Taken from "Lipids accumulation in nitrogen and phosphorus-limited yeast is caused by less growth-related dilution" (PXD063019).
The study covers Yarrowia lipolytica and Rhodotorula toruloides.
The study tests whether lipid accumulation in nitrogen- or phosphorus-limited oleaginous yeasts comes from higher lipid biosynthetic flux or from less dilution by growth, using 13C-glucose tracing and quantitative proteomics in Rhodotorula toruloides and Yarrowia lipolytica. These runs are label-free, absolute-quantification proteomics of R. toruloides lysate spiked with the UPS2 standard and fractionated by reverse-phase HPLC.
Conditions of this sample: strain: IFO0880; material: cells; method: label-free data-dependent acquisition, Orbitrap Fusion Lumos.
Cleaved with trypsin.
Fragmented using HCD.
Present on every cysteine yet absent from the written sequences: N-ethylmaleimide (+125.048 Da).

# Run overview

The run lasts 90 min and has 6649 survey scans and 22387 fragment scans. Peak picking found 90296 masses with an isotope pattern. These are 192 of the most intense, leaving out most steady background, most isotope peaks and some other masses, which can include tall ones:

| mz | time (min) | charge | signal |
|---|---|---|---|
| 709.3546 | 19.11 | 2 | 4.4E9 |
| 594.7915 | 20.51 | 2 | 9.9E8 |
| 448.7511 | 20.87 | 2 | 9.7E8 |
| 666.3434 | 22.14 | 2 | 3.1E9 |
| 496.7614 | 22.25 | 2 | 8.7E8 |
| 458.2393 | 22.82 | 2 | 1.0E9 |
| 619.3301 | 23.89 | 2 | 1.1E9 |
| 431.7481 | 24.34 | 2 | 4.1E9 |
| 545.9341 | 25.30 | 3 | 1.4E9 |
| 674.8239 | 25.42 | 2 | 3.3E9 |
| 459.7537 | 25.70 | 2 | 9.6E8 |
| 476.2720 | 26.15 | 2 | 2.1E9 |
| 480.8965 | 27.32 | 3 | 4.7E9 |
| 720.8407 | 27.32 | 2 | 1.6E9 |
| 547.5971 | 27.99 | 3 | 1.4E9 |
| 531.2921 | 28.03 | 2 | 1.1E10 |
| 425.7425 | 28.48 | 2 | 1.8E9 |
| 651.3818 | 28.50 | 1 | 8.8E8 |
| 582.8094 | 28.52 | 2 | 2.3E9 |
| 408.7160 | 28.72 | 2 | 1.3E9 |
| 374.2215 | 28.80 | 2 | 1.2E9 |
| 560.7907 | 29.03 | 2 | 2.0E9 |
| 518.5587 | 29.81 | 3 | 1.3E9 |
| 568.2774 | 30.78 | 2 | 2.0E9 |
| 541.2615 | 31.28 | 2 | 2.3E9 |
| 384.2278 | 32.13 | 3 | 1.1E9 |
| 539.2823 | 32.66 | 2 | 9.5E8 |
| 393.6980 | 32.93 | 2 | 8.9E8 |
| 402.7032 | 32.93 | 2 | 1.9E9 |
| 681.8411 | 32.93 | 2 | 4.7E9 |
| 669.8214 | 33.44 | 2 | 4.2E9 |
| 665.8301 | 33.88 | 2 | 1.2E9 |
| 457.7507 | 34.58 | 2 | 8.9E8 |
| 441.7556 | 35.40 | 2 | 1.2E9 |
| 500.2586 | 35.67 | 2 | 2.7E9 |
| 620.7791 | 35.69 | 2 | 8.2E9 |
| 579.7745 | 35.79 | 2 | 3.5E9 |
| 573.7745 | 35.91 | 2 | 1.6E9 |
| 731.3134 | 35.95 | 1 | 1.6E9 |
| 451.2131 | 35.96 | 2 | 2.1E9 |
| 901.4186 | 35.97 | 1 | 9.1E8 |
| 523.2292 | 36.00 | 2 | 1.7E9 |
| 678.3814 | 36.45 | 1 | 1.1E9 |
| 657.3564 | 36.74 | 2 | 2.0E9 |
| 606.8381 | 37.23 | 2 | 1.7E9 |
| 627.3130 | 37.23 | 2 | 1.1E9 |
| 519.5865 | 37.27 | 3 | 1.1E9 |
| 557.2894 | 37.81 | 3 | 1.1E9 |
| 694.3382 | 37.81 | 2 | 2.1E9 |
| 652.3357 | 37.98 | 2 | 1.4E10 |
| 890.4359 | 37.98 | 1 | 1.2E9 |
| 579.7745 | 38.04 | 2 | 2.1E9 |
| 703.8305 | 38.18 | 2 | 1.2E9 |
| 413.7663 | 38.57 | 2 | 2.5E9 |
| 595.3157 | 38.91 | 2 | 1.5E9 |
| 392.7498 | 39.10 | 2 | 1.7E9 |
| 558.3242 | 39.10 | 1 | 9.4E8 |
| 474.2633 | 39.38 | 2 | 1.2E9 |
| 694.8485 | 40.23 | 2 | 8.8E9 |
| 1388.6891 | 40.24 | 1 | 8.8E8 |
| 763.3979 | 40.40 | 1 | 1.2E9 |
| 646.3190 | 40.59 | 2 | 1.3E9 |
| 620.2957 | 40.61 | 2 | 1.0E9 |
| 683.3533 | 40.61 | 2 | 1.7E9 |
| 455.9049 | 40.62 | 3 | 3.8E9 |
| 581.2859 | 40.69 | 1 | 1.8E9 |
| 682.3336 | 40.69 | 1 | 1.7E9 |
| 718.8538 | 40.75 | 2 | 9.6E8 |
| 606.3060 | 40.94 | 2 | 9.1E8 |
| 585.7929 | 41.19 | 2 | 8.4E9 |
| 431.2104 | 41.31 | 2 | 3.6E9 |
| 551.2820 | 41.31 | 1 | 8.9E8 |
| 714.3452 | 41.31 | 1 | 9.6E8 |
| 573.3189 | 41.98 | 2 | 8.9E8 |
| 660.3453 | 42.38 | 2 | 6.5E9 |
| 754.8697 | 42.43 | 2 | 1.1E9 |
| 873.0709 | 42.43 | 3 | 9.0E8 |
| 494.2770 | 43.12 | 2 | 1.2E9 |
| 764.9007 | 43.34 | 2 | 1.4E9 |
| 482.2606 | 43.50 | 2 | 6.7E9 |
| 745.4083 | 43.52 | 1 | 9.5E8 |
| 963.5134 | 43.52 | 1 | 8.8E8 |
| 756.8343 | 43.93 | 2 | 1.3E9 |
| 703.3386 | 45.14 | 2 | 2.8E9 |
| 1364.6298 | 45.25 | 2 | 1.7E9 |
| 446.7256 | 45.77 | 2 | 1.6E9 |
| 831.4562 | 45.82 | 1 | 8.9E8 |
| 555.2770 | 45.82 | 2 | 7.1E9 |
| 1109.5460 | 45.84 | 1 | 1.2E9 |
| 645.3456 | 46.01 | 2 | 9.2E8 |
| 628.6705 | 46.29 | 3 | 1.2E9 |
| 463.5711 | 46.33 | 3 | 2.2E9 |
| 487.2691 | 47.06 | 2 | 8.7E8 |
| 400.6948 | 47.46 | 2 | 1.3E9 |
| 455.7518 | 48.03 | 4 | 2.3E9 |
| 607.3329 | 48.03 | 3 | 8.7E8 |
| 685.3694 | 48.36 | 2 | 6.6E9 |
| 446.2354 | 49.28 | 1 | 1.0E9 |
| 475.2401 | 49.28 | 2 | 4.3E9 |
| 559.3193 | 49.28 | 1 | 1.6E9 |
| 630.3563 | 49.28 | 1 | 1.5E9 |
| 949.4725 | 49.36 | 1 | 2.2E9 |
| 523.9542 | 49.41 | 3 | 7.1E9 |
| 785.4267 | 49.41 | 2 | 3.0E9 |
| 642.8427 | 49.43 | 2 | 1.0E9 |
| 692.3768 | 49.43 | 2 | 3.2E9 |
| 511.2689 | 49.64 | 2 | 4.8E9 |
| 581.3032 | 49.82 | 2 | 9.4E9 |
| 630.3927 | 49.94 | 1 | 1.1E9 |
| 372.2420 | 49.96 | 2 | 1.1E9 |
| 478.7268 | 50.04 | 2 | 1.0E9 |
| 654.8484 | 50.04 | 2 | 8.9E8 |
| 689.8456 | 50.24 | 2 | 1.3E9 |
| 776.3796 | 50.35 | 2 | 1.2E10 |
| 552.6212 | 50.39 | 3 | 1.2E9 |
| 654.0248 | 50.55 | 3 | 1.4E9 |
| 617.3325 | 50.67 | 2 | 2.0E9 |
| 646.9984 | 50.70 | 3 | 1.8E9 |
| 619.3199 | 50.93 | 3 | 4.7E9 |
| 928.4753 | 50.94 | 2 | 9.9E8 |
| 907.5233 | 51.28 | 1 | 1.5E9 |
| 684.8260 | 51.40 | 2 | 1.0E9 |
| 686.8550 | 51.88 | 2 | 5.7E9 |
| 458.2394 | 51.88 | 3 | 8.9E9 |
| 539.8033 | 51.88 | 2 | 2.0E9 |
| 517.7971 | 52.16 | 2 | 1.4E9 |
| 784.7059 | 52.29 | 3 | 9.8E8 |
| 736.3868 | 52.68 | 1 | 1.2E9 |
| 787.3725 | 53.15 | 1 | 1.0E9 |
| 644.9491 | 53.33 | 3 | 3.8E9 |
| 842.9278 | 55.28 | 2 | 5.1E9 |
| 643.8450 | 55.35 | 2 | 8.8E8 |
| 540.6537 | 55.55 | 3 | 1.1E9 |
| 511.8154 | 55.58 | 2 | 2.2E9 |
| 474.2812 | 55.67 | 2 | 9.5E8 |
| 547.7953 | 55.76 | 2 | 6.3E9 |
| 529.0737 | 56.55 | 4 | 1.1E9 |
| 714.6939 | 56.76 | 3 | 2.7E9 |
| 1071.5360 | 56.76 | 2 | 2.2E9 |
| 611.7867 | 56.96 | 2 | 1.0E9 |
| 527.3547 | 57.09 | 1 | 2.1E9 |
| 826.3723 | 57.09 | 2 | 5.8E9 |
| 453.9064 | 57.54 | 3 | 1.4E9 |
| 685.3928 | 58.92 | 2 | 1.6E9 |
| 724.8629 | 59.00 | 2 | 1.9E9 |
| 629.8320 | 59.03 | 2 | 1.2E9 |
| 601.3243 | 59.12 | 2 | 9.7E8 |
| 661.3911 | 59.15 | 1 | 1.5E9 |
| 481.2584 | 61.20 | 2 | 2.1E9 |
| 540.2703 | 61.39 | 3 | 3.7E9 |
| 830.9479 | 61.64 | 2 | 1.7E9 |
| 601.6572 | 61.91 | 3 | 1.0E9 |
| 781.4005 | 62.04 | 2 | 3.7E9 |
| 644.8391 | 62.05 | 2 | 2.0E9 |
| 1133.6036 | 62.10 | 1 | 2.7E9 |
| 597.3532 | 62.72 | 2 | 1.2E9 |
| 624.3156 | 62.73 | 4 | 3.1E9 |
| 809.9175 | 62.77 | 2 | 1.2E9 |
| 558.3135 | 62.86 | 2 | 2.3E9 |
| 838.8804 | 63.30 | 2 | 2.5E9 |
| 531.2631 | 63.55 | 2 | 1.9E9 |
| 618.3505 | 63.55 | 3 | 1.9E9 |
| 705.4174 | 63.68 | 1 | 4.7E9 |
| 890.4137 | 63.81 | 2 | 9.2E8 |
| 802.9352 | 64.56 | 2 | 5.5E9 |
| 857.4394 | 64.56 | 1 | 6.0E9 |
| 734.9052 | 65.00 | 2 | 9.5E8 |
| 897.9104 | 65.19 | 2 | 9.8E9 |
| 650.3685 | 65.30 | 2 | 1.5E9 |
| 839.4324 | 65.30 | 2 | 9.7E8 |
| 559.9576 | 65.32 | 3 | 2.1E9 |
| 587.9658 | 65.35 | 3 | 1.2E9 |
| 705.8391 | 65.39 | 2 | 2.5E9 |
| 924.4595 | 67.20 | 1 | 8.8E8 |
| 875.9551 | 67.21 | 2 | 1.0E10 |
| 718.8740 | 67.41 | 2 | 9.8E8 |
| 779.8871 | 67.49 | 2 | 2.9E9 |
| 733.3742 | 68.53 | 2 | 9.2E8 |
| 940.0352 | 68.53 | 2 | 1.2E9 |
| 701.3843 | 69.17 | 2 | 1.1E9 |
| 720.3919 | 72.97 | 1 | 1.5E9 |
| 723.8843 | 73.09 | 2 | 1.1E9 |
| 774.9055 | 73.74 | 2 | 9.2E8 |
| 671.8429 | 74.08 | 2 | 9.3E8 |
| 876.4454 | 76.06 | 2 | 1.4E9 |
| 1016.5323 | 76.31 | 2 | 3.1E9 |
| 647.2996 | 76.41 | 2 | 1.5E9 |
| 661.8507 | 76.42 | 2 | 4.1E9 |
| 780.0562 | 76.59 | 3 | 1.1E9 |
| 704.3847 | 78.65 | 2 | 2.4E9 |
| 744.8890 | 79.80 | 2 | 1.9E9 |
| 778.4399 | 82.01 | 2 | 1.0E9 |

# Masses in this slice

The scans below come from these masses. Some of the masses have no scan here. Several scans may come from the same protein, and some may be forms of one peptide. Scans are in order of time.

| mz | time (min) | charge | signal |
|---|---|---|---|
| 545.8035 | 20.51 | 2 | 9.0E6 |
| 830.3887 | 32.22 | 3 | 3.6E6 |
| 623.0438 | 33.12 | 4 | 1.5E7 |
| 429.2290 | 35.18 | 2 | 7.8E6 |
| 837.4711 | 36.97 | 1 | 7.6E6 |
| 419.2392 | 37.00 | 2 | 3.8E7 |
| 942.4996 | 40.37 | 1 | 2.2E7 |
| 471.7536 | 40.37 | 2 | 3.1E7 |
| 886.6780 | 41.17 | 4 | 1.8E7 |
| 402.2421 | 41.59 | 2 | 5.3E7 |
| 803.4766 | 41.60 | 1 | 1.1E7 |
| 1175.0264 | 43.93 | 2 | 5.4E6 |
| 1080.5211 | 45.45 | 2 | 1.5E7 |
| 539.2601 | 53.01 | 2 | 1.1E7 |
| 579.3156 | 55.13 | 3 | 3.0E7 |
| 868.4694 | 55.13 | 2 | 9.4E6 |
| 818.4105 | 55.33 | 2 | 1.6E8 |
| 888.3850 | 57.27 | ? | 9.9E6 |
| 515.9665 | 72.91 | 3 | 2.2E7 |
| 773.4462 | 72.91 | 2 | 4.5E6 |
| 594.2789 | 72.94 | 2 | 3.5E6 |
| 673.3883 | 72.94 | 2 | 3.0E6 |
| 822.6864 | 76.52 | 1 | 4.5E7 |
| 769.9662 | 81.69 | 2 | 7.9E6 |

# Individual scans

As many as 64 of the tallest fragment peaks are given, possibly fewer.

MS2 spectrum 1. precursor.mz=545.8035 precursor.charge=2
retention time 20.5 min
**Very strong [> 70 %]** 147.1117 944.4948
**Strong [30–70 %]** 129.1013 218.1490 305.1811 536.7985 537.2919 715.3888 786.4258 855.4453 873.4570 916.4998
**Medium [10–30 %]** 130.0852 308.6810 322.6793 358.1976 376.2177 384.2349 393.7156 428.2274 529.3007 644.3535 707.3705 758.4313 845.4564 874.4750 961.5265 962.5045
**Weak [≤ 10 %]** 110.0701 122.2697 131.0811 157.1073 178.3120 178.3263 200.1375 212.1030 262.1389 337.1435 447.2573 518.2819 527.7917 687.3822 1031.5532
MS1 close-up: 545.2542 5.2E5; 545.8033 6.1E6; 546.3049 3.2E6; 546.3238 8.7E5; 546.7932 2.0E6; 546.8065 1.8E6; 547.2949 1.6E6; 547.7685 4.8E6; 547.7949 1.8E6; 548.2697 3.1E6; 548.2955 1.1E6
Annotation: 147.1117: y1 +K, 218.1490: y2 +A, 305.1811: y3 +S, 376.2177: y4 +A, 447.2573: y5 +A, 707.3705: y7 +PY, 384.2349: b3 +RLN, 644.3535: b5 +PY, 322.6793: b5 2+, 715.3888: b6 +A, 358.1976: b6 2+, 786.4258: b7 +A, 393.7156: b7 2+, 873.4570: b8 +S, 944.4948: b9 +A, 129.1013: y1-H2O, 130.0852: y1-NH3, 200.1375: y2-H2O, 855.4453: b8-H2O, 428.2274: b8-H2O 2+, 758.4313: a7, 845.4564: a8, 916.4998: a9, 536.7985: precursor-H2O 2+, 537.2919: precursor-NH3 2+, 212.1030: NP internal
Proposed peptides:
1. RLNPYAASAK | 99%

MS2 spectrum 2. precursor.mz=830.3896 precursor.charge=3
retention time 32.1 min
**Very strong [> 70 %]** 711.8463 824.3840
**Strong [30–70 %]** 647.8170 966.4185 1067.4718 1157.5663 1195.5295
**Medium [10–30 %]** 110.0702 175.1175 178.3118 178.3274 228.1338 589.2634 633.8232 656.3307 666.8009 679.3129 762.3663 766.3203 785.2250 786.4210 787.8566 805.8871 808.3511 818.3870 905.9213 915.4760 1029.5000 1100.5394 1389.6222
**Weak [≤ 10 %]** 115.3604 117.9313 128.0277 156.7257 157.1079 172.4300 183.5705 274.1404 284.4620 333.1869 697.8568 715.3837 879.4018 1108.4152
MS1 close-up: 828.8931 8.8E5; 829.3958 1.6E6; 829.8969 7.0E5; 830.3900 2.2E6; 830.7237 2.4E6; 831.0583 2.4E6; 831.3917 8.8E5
Annotation: 175.1175: y1 +R, 333.1869: y3 +TG, 679.3129: y6 +SW[+15.9949]G, 808.3511: y7 +E, 879.4018: y8 +A, 966.4185: y9 +S, 1067.4718: y10 +T, 1195.5295: y11 +Q, 666.8009: y12 2+ +H, 1389.6222: y13 +G, 787.8566: y15 2+ +NA, 715.3837: b6, 786.4210: b7 +A, 915.4760: b8 +E, 1029.5000: b9 +N, 1100.5394: b10 +A, 1157.5663: b11 +G, 647.8170: b12 2+ +H, 711.8463: b13 2+ +Q, 762.3663: b14 2+ +T, 805.8871: b15 2+ +S, 905.9213: b17 2+ +AE, 157.1079: y1-H2O, 589.2634: y11-H2O 2+, 824.3840: precursor-H2O 3+, 110.0702: H immonium
Proposed peptides:
1. RQPYAVAENAGHQTSAESW[+15.9949]GTGR | 70%

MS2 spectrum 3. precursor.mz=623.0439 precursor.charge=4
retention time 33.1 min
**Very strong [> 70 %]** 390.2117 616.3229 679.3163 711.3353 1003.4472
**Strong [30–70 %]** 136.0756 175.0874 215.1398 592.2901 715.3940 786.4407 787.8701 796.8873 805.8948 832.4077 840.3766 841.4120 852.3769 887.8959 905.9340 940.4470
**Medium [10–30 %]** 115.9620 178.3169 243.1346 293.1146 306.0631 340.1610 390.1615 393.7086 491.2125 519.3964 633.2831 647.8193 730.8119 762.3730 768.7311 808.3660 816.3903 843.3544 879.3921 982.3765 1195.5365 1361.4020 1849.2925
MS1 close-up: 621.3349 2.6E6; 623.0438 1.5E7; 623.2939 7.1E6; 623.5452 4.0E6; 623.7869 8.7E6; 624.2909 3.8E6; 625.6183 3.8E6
Annotation: 390.2117: y4, 592.2901: y5 +W[+15.9949], 679.3163: y6 +S, 340.1610: y6 2+, 808.3660: y7 +E, 879.3921: y8 +A, 1195.5365: y11 +QTS, 787.8701: y15 2+, 852.3769: y16 2+ +E, 887.8959: y17 2+ +A, 616.3229: b5, 715.3940: b6 +V, 786.4407: b7 +A, 647.8193: b12 2+, 762.3730: b14 2+ +QT, 805.8948: b15 2+ +S, 841.4120: b16 2+ +A, 905.9340: b17 2+ +E, 843.3544: y16-H2O 2+, 796.8873: b15-H2O 2+, 832.4077: b16-H2O 2+, 940.4470: b18-H2O 2+, 136.0756: Y immonium
Proposed peptides:
1. RQPYAVAENAGHQTSAESW[+15.9949]GTGR | 40%

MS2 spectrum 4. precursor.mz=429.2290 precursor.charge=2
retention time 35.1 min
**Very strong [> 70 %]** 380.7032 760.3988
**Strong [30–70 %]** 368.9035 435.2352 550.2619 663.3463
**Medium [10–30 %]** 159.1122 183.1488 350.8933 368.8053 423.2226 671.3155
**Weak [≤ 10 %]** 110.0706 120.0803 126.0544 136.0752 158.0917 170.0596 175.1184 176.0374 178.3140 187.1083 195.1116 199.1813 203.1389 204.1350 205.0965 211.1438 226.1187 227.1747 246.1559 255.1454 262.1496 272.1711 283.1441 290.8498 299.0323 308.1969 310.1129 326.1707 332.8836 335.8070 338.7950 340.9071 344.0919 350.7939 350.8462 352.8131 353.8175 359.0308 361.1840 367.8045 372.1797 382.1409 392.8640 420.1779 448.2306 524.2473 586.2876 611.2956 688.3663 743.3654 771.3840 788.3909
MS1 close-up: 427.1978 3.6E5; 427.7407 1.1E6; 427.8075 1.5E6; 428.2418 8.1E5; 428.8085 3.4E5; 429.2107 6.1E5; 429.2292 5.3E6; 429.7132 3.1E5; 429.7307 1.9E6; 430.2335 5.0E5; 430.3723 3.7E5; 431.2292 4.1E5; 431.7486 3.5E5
Annotation: 175.1184: y1 +R, 272.1711: y2 +P, 435.2352: y3 +Y, 550.2619: y4 +D, 663.3463: y5 +L, 760.3988: y6 +P, 380.7032: y6 2+, 195.1116: b2 +PP, 308.1969: b3 +L, 423.2226: b4 +D, 586.2876: b5 +Y, 158.0917: y1-NH3, 255.1454: y2-NH3, 743.3654: y6-NH3, 183.1488: PL-CO internal, 211.1438: PL internal, 326.1707: PLD internal, 136.0752: Y immonium
Proposed peptides:
1. PPLDYPR | 99%

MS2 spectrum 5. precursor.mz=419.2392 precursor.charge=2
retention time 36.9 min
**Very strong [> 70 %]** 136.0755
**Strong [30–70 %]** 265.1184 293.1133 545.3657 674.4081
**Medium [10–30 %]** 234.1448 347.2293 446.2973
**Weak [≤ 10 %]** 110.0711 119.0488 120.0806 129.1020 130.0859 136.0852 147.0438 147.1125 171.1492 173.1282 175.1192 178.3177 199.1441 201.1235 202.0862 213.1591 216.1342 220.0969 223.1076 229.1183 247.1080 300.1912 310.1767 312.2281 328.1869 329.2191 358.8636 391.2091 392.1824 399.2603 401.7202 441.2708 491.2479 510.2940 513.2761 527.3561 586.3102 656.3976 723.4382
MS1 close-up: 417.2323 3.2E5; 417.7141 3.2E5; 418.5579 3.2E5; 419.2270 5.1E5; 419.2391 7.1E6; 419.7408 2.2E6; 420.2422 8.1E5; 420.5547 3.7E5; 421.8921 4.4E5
Annotation: 147.1125: y1 +K, 234.1448: y2 +S, 347.2293: y3 +L, 446.2973: y4 +V, 545.3657: y5 +V, 674.4081: y6 +E, 293.1133: b2 +YE, 392.1824: b3 +V, 491.2479: b4 +V, 129.1020: y1-H2O, 130.0859: y1-NH3, 216.1342: y2-H2O, 329.2191: y3-H2O, 527.3561: y5-H2O, 656.3976: y6-H2O, 265.1184: a2, 171.1492: VV-CO internal, 173.1282: LS-CO internal, 199.1441: VV internal, 201.1235: LS internal, 213.1591: VL internal, 229.1183: EV internal, 300.1912: VLS internal, 310.1767: EVV-H2O internal, 312.2281: VVL internal, 328.1869: EVV internal, 399.2603: VVLS internal, 441.2708: EVVL internal, 136.0755: Y immonium
Proposed peptides:
1. YEVVLSK | 99%

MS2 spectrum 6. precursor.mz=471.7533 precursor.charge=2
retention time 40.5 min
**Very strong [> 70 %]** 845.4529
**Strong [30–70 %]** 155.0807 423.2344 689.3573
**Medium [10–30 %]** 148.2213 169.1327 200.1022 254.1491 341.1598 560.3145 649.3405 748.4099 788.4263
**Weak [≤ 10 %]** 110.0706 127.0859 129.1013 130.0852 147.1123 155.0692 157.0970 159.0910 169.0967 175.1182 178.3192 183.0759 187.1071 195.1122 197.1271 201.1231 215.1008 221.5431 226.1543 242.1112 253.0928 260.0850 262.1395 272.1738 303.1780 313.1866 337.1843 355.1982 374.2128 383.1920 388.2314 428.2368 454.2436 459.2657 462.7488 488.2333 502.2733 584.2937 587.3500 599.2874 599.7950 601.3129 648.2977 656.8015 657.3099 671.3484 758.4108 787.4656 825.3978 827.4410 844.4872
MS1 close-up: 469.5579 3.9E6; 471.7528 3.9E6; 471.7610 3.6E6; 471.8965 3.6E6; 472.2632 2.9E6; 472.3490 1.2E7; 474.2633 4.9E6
Annotation: 175.1182: y1 +R, 388.2314: y3 +NV, 459.2657: y4 +A, 560.3145: y5 +T, 689.3573: y6 +E, 788.4263: y7 +V, 845.4529: y8 +G, 423.2344: y8 2+, 155.0807: b2 +PG, 254.1491: b3 +V, 383.1920: b4 +E, 671.3484: y6-H2O, 827.4410: y8-H2O, 127.0859: a2, 226.1543: a3, 355.1982: a4, 462.7488: precursor-H2O 2+, 129.1013: GV-CO internal, 157.0970: GV internal
Proposed peptides:
1. PGVETANVR | 99%

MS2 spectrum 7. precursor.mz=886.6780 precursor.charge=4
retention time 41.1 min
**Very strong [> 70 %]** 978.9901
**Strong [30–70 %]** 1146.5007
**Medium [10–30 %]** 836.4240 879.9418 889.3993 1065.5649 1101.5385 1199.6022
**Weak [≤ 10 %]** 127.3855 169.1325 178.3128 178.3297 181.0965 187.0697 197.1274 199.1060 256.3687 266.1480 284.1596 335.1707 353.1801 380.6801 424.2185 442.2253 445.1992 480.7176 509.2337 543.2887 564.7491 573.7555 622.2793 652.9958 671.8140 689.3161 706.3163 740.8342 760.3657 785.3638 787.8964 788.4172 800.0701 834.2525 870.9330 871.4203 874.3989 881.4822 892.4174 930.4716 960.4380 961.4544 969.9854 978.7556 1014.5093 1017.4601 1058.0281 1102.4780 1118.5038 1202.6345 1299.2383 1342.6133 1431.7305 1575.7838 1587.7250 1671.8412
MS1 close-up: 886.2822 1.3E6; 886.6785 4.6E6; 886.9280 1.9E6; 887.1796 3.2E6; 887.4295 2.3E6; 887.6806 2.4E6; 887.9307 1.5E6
Annotation: 543.2887: y5, 881.4822: y8 +PQL, 1065.5649: y10 +PS, 1202.6345: y11 +H, 787.8964: y15 2+, 1671.8412: y16 +P, 836.4240: y16 2+, 879.9418: y17 2+ +S, 930.4716: y18 2+ +T, 978.9901: y19 2+ +P, 652.9958: y19 3+, 1014.5093: y20 2+ +A, 1058.0281: y21 2+ +S, 1101.5385: y22 2+ +S, 1199.6022: y24 2+ +PV, 800.0701: y24 3+, 689.3161: b7, 760.3657: b8 +A, 380.6801: b8 2+, 889.3993: b9 +E, 445.1992: b9 2+, 960.4380: b10 +A, 480.7176: b10 2+, 1017.4601: b11 +G, 509.2337: b11 2+, 1146.5007: b12 +E, 573.7555: b12 2+, 622.2793: b13 2+ +P, 1342.6133: b14 +V, 671.8140: b14 2+, 1587.7250: b17 +SSA, 870.9330: y17-H2O 2+, 871.4203: y17-NH3 2+, 969.9854: y19-H2O 2+, 564.7491: b12-H2O 2+, 706.3163: b15-H2O 2+, 785.3638: b17-H2O 2+, 1118.5038: a12, 169.1325: PV-CO internal, 181.0965: PT-H2O internal, 187.0697: GE internal, 197.1274: PV internal, 199.1060: PT internal, 266.1480: PVS-H2O internal, 284.1596: PVS internal, 442.2253: PVSSA internal
Proposed peptides:
1. RTSGASEAEAGEPVSSAPTSPPSSTHPSPQLPSSPR | 99%

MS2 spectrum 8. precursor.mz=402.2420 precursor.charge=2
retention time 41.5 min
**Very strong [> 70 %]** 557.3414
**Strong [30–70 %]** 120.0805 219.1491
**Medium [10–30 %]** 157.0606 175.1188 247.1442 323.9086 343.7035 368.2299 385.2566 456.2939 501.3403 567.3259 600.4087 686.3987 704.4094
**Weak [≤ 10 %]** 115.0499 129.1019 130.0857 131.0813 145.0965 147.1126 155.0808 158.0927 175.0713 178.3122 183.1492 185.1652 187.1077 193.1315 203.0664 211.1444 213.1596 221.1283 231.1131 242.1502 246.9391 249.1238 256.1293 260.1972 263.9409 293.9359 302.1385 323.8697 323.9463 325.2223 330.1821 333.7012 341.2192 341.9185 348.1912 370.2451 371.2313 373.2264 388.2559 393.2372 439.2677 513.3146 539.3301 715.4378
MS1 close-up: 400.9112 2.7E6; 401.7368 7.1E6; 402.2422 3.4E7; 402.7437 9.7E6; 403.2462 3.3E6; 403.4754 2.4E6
Annotation: 175.1188: y1 +R, 385.2566: y3 +PI, 456.2939: y4 +A, 557.3414: y5 +T, 704.4094: y6 +F, 247.1442: b2 +VF, 348.1912: b3 +T, 158.0927: y1-NH3, 368.2299: y3-NH3, 439.2677: y4-NH3, 539.3301: y5-H2O, 686.3987: y6-H2O, 343.7035: y6-H2O 2+, 330.1821: b3-H2O, 219.1491: a2, 393.2372: precursor-H2O 2+, 183.1492: PI-CO internal, 211.1444: PI internal, 221.1283: FT-CO internal, 231.1131: FT-H2O internal, 249.1238: FT internal, 120.0805: F immonium
Proposed peptides:
1. VFTAPIR | 99%

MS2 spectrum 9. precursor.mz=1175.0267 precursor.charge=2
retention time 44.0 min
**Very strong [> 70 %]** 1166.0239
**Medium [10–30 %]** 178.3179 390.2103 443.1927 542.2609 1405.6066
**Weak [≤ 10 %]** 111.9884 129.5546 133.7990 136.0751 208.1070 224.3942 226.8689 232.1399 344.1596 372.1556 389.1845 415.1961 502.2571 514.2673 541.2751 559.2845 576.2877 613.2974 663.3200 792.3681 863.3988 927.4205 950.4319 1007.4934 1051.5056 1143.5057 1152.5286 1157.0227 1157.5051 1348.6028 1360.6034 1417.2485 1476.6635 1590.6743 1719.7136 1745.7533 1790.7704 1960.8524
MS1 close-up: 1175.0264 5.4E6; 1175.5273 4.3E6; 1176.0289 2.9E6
Annotation: none
Proposed peptides: not identified

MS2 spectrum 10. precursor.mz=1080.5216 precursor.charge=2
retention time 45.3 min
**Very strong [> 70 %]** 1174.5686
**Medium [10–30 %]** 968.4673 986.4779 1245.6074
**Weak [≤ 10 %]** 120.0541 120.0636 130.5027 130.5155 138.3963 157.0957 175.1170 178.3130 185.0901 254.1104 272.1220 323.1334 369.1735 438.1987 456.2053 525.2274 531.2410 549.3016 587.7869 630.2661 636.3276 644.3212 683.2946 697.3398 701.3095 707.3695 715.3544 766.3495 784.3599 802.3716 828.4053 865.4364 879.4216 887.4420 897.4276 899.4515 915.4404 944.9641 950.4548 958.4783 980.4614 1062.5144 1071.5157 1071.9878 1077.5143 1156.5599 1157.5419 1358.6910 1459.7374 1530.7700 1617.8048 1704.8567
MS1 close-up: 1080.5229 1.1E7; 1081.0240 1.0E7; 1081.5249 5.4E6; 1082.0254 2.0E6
Annotation: 175.1170: y1 +R, 549.3016: y5, 636.3276: y6 +S, 707.3695: y7 +A, 865.4364: y9 +SA, 980.4614: y10 +D, 1077.5143: y11 +P, 1174.5686: y12 +P, 587.7869: y12 2+, 1245.6074: y13 +A, 1358.6910: y14 +L, 1459.7374: y15 +T, 1530.7700: y16 +A, 1617.8048: y17 +S, 1704.8567: y18 +S, 944.9641: y20 2+ +PS, 185.0901: b2 +SP, 272.1220: b3 +S, 369.1735: b4 +P, 456.2053: b5 +S, 630.2661: b7 +SS, 701.3095: b8 +A, 915.4404: b10 +TL, 986.4779: b11 +A, 1156.5599: y12-H2O, 1157.5419: y12-NH3, 887.4420: y19-H2O 2+, 254.1104: b3-H2O, 438.1987: b5-H2O, 525.2274: b6-H2O, 683.2946: b8-H2O, 897.4276: b10-H2O, 968.4673: b11-H2O, 157.0957: a2, 958.4783: a11, 1071.5157: precursor-H2O 2+, 531.2410: PSSSAT internal
Proposed peptides:
1. SPSPSSSATLAPPDSAASSSSLR | 99%

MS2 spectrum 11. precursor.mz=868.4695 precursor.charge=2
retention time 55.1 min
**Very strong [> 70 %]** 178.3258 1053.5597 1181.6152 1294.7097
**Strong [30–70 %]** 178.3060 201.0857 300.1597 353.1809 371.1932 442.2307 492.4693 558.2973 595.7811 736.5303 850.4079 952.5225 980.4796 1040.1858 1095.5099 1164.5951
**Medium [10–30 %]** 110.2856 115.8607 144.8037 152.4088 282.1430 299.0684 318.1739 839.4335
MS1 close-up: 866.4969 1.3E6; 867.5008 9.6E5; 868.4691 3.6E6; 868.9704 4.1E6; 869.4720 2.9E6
Annotation: 839.4335: y8, 952.5225: y9 +L, 1053.5597: y10 +T, 1181.6152: y11 +Q, 1294.7097: y12 +L, 201.0857: b2 +EA, 300.1597: b3 +V, 371.1932: b4 +A, 442.2307: b5 +A, 1164.5951: y11-NH3, 282.1430: b3-H2O, 353.1809: b4-H2O
Proposed peptides:
1. EAVAALQTLQAHADVAK | 99%

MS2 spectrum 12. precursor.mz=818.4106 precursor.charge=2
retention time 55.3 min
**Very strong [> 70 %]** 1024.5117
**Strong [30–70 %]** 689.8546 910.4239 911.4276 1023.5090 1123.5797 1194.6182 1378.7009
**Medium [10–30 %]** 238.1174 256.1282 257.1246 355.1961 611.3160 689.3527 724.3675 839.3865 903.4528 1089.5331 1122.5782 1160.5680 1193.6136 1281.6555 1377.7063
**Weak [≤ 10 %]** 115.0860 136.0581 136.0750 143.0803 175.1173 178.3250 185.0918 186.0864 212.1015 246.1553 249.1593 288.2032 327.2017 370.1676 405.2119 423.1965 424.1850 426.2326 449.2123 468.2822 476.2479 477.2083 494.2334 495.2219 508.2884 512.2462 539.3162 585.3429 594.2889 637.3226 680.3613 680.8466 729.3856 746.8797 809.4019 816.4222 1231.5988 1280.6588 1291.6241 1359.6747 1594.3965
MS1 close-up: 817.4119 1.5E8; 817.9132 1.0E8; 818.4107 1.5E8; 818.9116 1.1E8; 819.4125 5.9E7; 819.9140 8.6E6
Annotation: 175.1173: y1 +R, 288.2032: y2 +I, 585.3429: y5 +PAE, 729.3856: y7 +SG, 816.4222: y8 +S, 903.4528: y9 +S, 1089.5331: y10 +W, 1160.5680: y11 +A, 1231.5988: y12 +A, 1359.6747: y13 +Q, 405.2119: b3 +YIQ, 476.2479: b4 +A, 249.1593: a2, 809.4019: precursor-H2O 2+, 136.0750: Y immonium
Proposed peptides:
1. YIQAAWSSSGPAEIR | 90%
Looks chimeric with: AANPSAVIADSEYVAR [z=2] - 143.0803: b2, 246.1553: y2, 257.1246: b3, 508.2884: y4, 512.2462: b6, 611.3160: b7, 839.3865: y7, 910.4239: y8, 1023.5090: y9, 1122.5782: y10, 1193.6136: y11, 1377.7063: y13

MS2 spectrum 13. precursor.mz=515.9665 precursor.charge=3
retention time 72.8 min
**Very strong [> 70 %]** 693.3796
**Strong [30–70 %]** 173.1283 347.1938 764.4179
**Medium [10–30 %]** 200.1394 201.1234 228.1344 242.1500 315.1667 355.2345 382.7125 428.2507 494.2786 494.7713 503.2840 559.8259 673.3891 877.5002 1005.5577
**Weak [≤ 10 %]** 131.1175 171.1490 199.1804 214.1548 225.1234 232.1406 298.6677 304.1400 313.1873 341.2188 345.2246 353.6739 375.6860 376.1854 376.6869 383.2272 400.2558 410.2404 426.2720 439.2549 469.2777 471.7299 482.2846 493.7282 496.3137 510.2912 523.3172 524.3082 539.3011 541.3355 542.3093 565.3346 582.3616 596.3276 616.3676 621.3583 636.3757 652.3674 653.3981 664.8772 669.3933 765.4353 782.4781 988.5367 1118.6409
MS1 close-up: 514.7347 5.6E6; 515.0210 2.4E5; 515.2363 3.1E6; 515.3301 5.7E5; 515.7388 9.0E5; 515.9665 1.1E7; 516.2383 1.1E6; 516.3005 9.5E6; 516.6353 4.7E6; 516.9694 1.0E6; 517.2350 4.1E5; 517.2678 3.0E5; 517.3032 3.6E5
Annotation: 232.1406: y2 +GR, 345.2246: y3 +L, 482.2846: y4 +H, 539.3011: y5 +G, 596.3276: y6 +G, 298.6677: y6 2+, 693.3796: y7 +P, 347.1938: y7 2+, 764.4179: y8 +A, 382.7125: y8 2+, 877.5002: y9 +L, 439.2549: y9 2+, 1005.5577: y10 +Q, 503.2840: y10 2+, 1118.6409: y11 +L, 559.8259: y11 2+, 616.3676: y12 2+ +L, 673.3891: y13 2+ +N, 201.1234: b2 +SL, 315.1667: b3 +N, 428.2507: b4 +L, 541.3355: b5 +L, 669.3933: b6 +Q, 782.4781: b7 +L, 988.5367: y10-NH3, 494.7713: y10-NH3 2+, 664.8772: y13-NH3 2+, 410.2404: b4-H2O, 524.3082: b5-NH3, 652.3674: b6-NH3, 173.1283: a2, 400.2558: a4, 510.2912: precursor-NH3 3+, 200.1394: LN-CO internal, 214.1548: LQ-CO internal, 228.1344: LN internal, 242.1500: LQ internal, 313.1873: QLA internal, 341.2188: LNL internal, 355.2345: LLQ internal, 426.2720: LQLA internal, 469.2777: NLLQ internal
Proposed peptides:
1. SLNLLQLAPGGHLGR | 99%

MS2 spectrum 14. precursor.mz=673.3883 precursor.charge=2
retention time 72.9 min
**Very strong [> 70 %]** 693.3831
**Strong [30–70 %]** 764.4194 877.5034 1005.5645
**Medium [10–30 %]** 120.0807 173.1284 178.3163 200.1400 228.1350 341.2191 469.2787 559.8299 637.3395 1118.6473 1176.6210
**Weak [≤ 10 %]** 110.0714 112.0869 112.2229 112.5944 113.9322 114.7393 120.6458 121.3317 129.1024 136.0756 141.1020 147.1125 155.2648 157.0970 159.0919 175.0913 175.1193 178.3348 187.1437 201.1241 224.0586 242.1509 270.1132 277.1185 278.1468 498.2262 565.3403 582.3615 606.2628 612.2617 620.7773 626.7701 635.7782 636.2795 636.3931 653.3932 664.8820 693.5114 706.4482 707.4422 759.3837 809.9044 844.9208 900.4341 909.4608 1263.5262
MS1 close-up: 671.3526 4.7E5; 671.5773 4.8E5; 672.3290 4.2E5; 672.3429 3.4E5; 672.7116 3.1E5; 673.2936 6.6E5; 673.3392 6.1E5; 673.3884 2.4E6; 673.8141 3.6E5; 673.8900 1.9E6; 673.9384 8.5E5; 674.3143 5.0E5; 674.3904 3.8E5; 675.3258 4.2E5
Compared with scan 13, the neutral mass is about 200.12 Da lighter. The two peak together, so the shorter may have broken off the longer in the ion source. Recurring here: that scan's y7, y8, y9, y10, y11 and y11 2+. Moved by the same mass: that scan's b4 to 228.1350 (b2 here), b5 to 341.2191 (b3 here), b6 to 469.2787 (b4 here), b7 to 582.3615 (b5 here).
Annotation: 175.1193: y1 +R, 693.3831: y7, 764.4194: y8 +A, 877.5034: y9 +L, 1005.5645: y10 +Q, 1118.6473: y11 +L, 559.8299: y11 2+, 228.1350: b2 +NL, 341.2191: b3 +L, 469.2787: b4 +Q, 582.3615: b5 +L, 653.3932: b6 +A, 565.3403: b5-NH3, 200.1400: a2, 664.8820: precursor-NH3 2+, 242.1509: LQ internal, 110.0714: H immonium, 112.0869: R-NH3 immonium
Proposed peptides:
1. NLLQLAPGGHLGR | 99%

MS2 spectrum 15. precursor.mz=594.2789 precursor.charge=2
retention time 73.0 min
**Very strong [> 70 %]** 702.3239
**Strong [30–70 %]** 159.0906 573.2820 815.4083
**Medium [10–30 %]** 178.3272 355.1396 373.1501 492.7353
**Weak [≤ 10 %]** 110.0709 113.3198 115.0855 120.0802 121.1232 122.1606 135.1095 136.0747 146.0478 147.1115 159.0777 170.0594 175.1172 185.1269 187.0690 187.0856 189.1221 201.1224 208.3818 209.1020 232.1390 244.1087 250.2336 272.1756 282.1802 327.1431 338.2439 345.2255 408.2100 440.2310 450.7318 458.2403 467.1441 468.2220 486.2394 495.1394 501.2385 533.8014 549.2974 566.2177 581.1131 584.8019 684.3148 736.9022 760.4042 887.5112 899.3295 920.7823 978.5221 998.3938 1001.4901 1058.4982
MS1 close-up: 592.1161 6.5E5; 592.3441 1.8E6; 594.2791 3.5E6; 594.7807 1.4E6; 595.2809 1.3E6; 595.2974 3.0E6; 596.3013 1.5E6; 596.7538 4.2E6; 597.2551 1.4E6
Annotation: 175.1172: y1 +R, 232.1390: y2 +G, 345.2255: y3 +L, 573.2820: y4 +C, 702.3239: y5 +E, 815.4083: y6 +I, 408.2100: y6 2+, 1001.4901: y7 +W, 501.2385: y7 2+, 1058.4982: y8 +G, 187.0690: b2 +EG, 373.1501: b3 +W, 486.2394: b4 +I, 684.3148: y5-H2O, 492.7353: y7-NH3 2+, 355.1396: b3-H2O, 468.2220: b4-H2O, 159.0777: a2, 458.2403: a4, 244.1087: GW internal, 159.0906: W immonium
Proposed peptides:
1. EGWIECLGR | 99%

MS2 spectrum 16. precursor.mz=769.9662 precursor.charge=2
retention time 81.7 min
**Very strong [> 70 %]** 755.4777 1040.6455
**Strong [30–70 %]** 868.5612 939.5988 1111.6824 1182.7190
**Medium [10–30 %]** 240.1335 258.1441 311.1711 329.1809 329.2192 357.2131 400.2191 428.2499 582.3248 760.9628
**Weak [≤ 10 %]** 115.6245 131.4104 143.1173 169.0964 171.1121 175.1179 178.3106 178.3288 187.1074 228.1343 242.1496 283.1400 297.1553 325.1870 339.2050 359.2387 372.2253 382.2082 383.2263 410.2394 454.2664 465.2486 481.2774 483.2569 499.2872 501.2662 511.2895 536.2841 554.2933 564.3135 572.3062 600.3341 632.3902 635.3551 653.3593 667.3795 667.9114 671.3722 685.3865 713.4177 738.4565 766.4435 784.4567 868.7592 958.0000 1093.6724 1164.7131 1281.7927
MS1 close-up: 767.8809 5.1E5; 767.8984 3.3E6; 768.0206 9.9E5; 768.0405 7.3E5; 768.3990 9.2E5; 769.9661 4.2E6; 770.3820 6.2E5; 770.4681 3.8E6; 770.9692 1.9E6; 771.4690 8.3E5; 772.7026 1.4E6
Annotation: 175.1179: y1 +R, 359.2387: y3 +LA, 755.4777: y7, 868.5612: y8 +L, 939.5988: y9 +A, 1040.6455: y10 +T, 1111.6824: y11 +A, 1182.7190: y12 +A, 1281.7927: y13 +V, 187.1074: b2 +VS, 258.1441: b3 +A, 357.2131: b4 +V, 428.2499: b5 +A, 499.2872: b6 +A, 600.3341: b7 +T, 671.3722: b8 +A, 784.4567: b9 +L, 738.4565: y7-NH3, 1093.6724: y11-H2O, 1164.7131: y12-H2O, 632.3902: y13-H2O 2+, 667.9114: y14-H2O 2+, 169.0964: b2-H2O, 240.1335: b3-H2O, 339.2050: b4-H2O, 410.2394: b5-H2O, 481.2774: b6-H2O, 582.3248: b7-H2O, 653.3593: b8-H2O, 766.4435: b9-H2O, 329.2192: a4, 760.9628: precursor-H2O 2+, 143.1173: AV-CO internal, 171.1121: AV internal, 242.1496: AVA internal, 329.1809: SAVA internal, 383.2263: TALP internal
Proposed peptides:
1. VSAVAATALPSLVLAR | 99%

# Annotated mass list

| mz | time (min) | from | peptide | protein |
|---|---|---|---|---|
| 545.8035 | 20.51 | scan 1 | RLNPYAASAK | RHTO0S09e01420g1_1 (A0A061B336) |
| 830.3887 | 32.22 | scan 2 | RQPYAVAENAGHQTSAESW[+15.9949]GTGR (uncertain) | RHTO0S09e01420g1_1 (A0A061B336), if the peptide is right |
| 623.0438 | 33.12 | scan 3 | RQPYAVAENAGHQTSAESW[+15.9949]GTGR (only a guess) | RHTO0S09e01420g1_1 (A0A061B336), if the peptide is right |
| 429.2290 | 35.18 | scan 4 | PPLDYPR | Nonribosomal peptide synthetase 4 (A0A0K3CCY9) |
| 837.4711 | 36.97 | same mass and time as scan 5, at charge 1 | YEVVLSK | GTP cyclohydrolase 1 type 2/Nif3 (A0A2S9ZZE5) |
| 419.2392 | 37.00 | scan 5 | YEVVLSK | GTP cyclohydrolase 1 type 2/Nif3 (A0A2S9ZZE5) |
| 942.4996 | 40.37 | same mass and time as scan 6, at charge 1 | PGVETANVR | RHTO0S09e01420g1_1 (A0A061B336) |
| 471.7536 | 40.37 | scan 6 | PGVETANVR | RHTO0S09e01420g1_1 (A0A061B336) |
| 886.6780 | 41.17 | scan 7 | RTSGASEAEAGEPVSSAPTSPPSSTHPSPQLPSSPR | SWI5-dependent HO expression protein 3 (A0A2T0A3B5) |
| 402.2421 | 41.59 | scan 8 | VFTAPIR | RHTO0S09e01420g1_1 (A0A061B336) |
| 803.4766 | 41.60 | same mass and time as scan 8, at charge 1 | VFTAPIR | RHTO0S09e01420g1_1 (A0A061B336) |
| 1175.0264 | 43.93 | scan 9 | not assigned | - |
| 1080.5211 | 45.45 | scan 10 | SPSPSSSATLAPPDSAASSSSLR | SWI5-dependent HO expression protein 3 (A0A2T0A3B5) |
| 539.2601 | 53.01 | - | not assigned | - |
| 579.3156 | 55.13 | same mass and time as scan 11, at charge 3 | EAVAALQTLQAHADVAK | RHTO0S09e01420g1_1 (A0A061B336) |
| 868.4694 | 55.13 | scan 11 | EAVAALQTLQAHADVAK | RHTO0S09e01420g1_1 (A0A061B336) |
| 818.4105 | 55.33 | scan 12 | YIQAAWSSSGPAEIR | GTP cyclohydrolase 1 type 2/Nif3 (A0A2S9ZZE5) |
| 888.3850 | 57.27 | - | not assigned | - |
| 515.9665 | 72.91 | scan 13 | SLNLLQLAPGGHLGR | RHTO0S09e01420g1_1 (A0A061B336) |
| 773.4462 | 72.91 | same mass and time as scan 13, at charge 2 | SLNLLQLAPGGHLGR | RHTO0S09e01420g1_1 (A0A061B336) |
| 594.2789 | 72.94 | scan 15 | EGWIECLGR | Nonribosomal peptide synthetase 4 (A0A0K3CCY9) |
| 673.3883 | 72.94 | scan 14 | NLLQLAPGGHLGR | RHTO0S09e01420g1_1 (A0A061B336) |
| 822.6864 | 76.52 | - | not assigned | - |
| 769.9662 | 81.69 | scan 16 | VSAVAATALPSLVLAR | RHTO0S09e01420g1_1 (A0A061B336) |

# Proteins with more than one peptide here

- Scans 1, 6, 8, 11, 13, 14 and 16: 7 peptides of RHTO0S09e01420g1_1 (RHTO0S_09e01420g, A0A061B336). These scans cover residues 25-31, 123-138, 164-180, 223-246 and 327-336 of its 373 residues. Scans 2 and 3 may belong here too.
- Scans 4 and 15: 2 peptides of Nonribosomal peptide synthetase 4 (FGENESH: predicted gene_4.84, A0A0K3CCY9). These scans cover residues 2-8 and 673-681 of its 1518 residues.
- Scans 5 and 12: 2 peptides of GTP cyclohydrolase 1 type 2/Nif3 (AAT19DRAFT_10662, A0A2S9ZZE5). These scans cover residues 233-247 and 326-332 of its 341 residues.
- Scans 7 and 10: 2 peptides of SWI5-dependent HO expression protein 3 (AAT19DRAFT_16414, A0A2T0A3B5). These scans cover residues 129-164 and 208-230 of its 529 residues.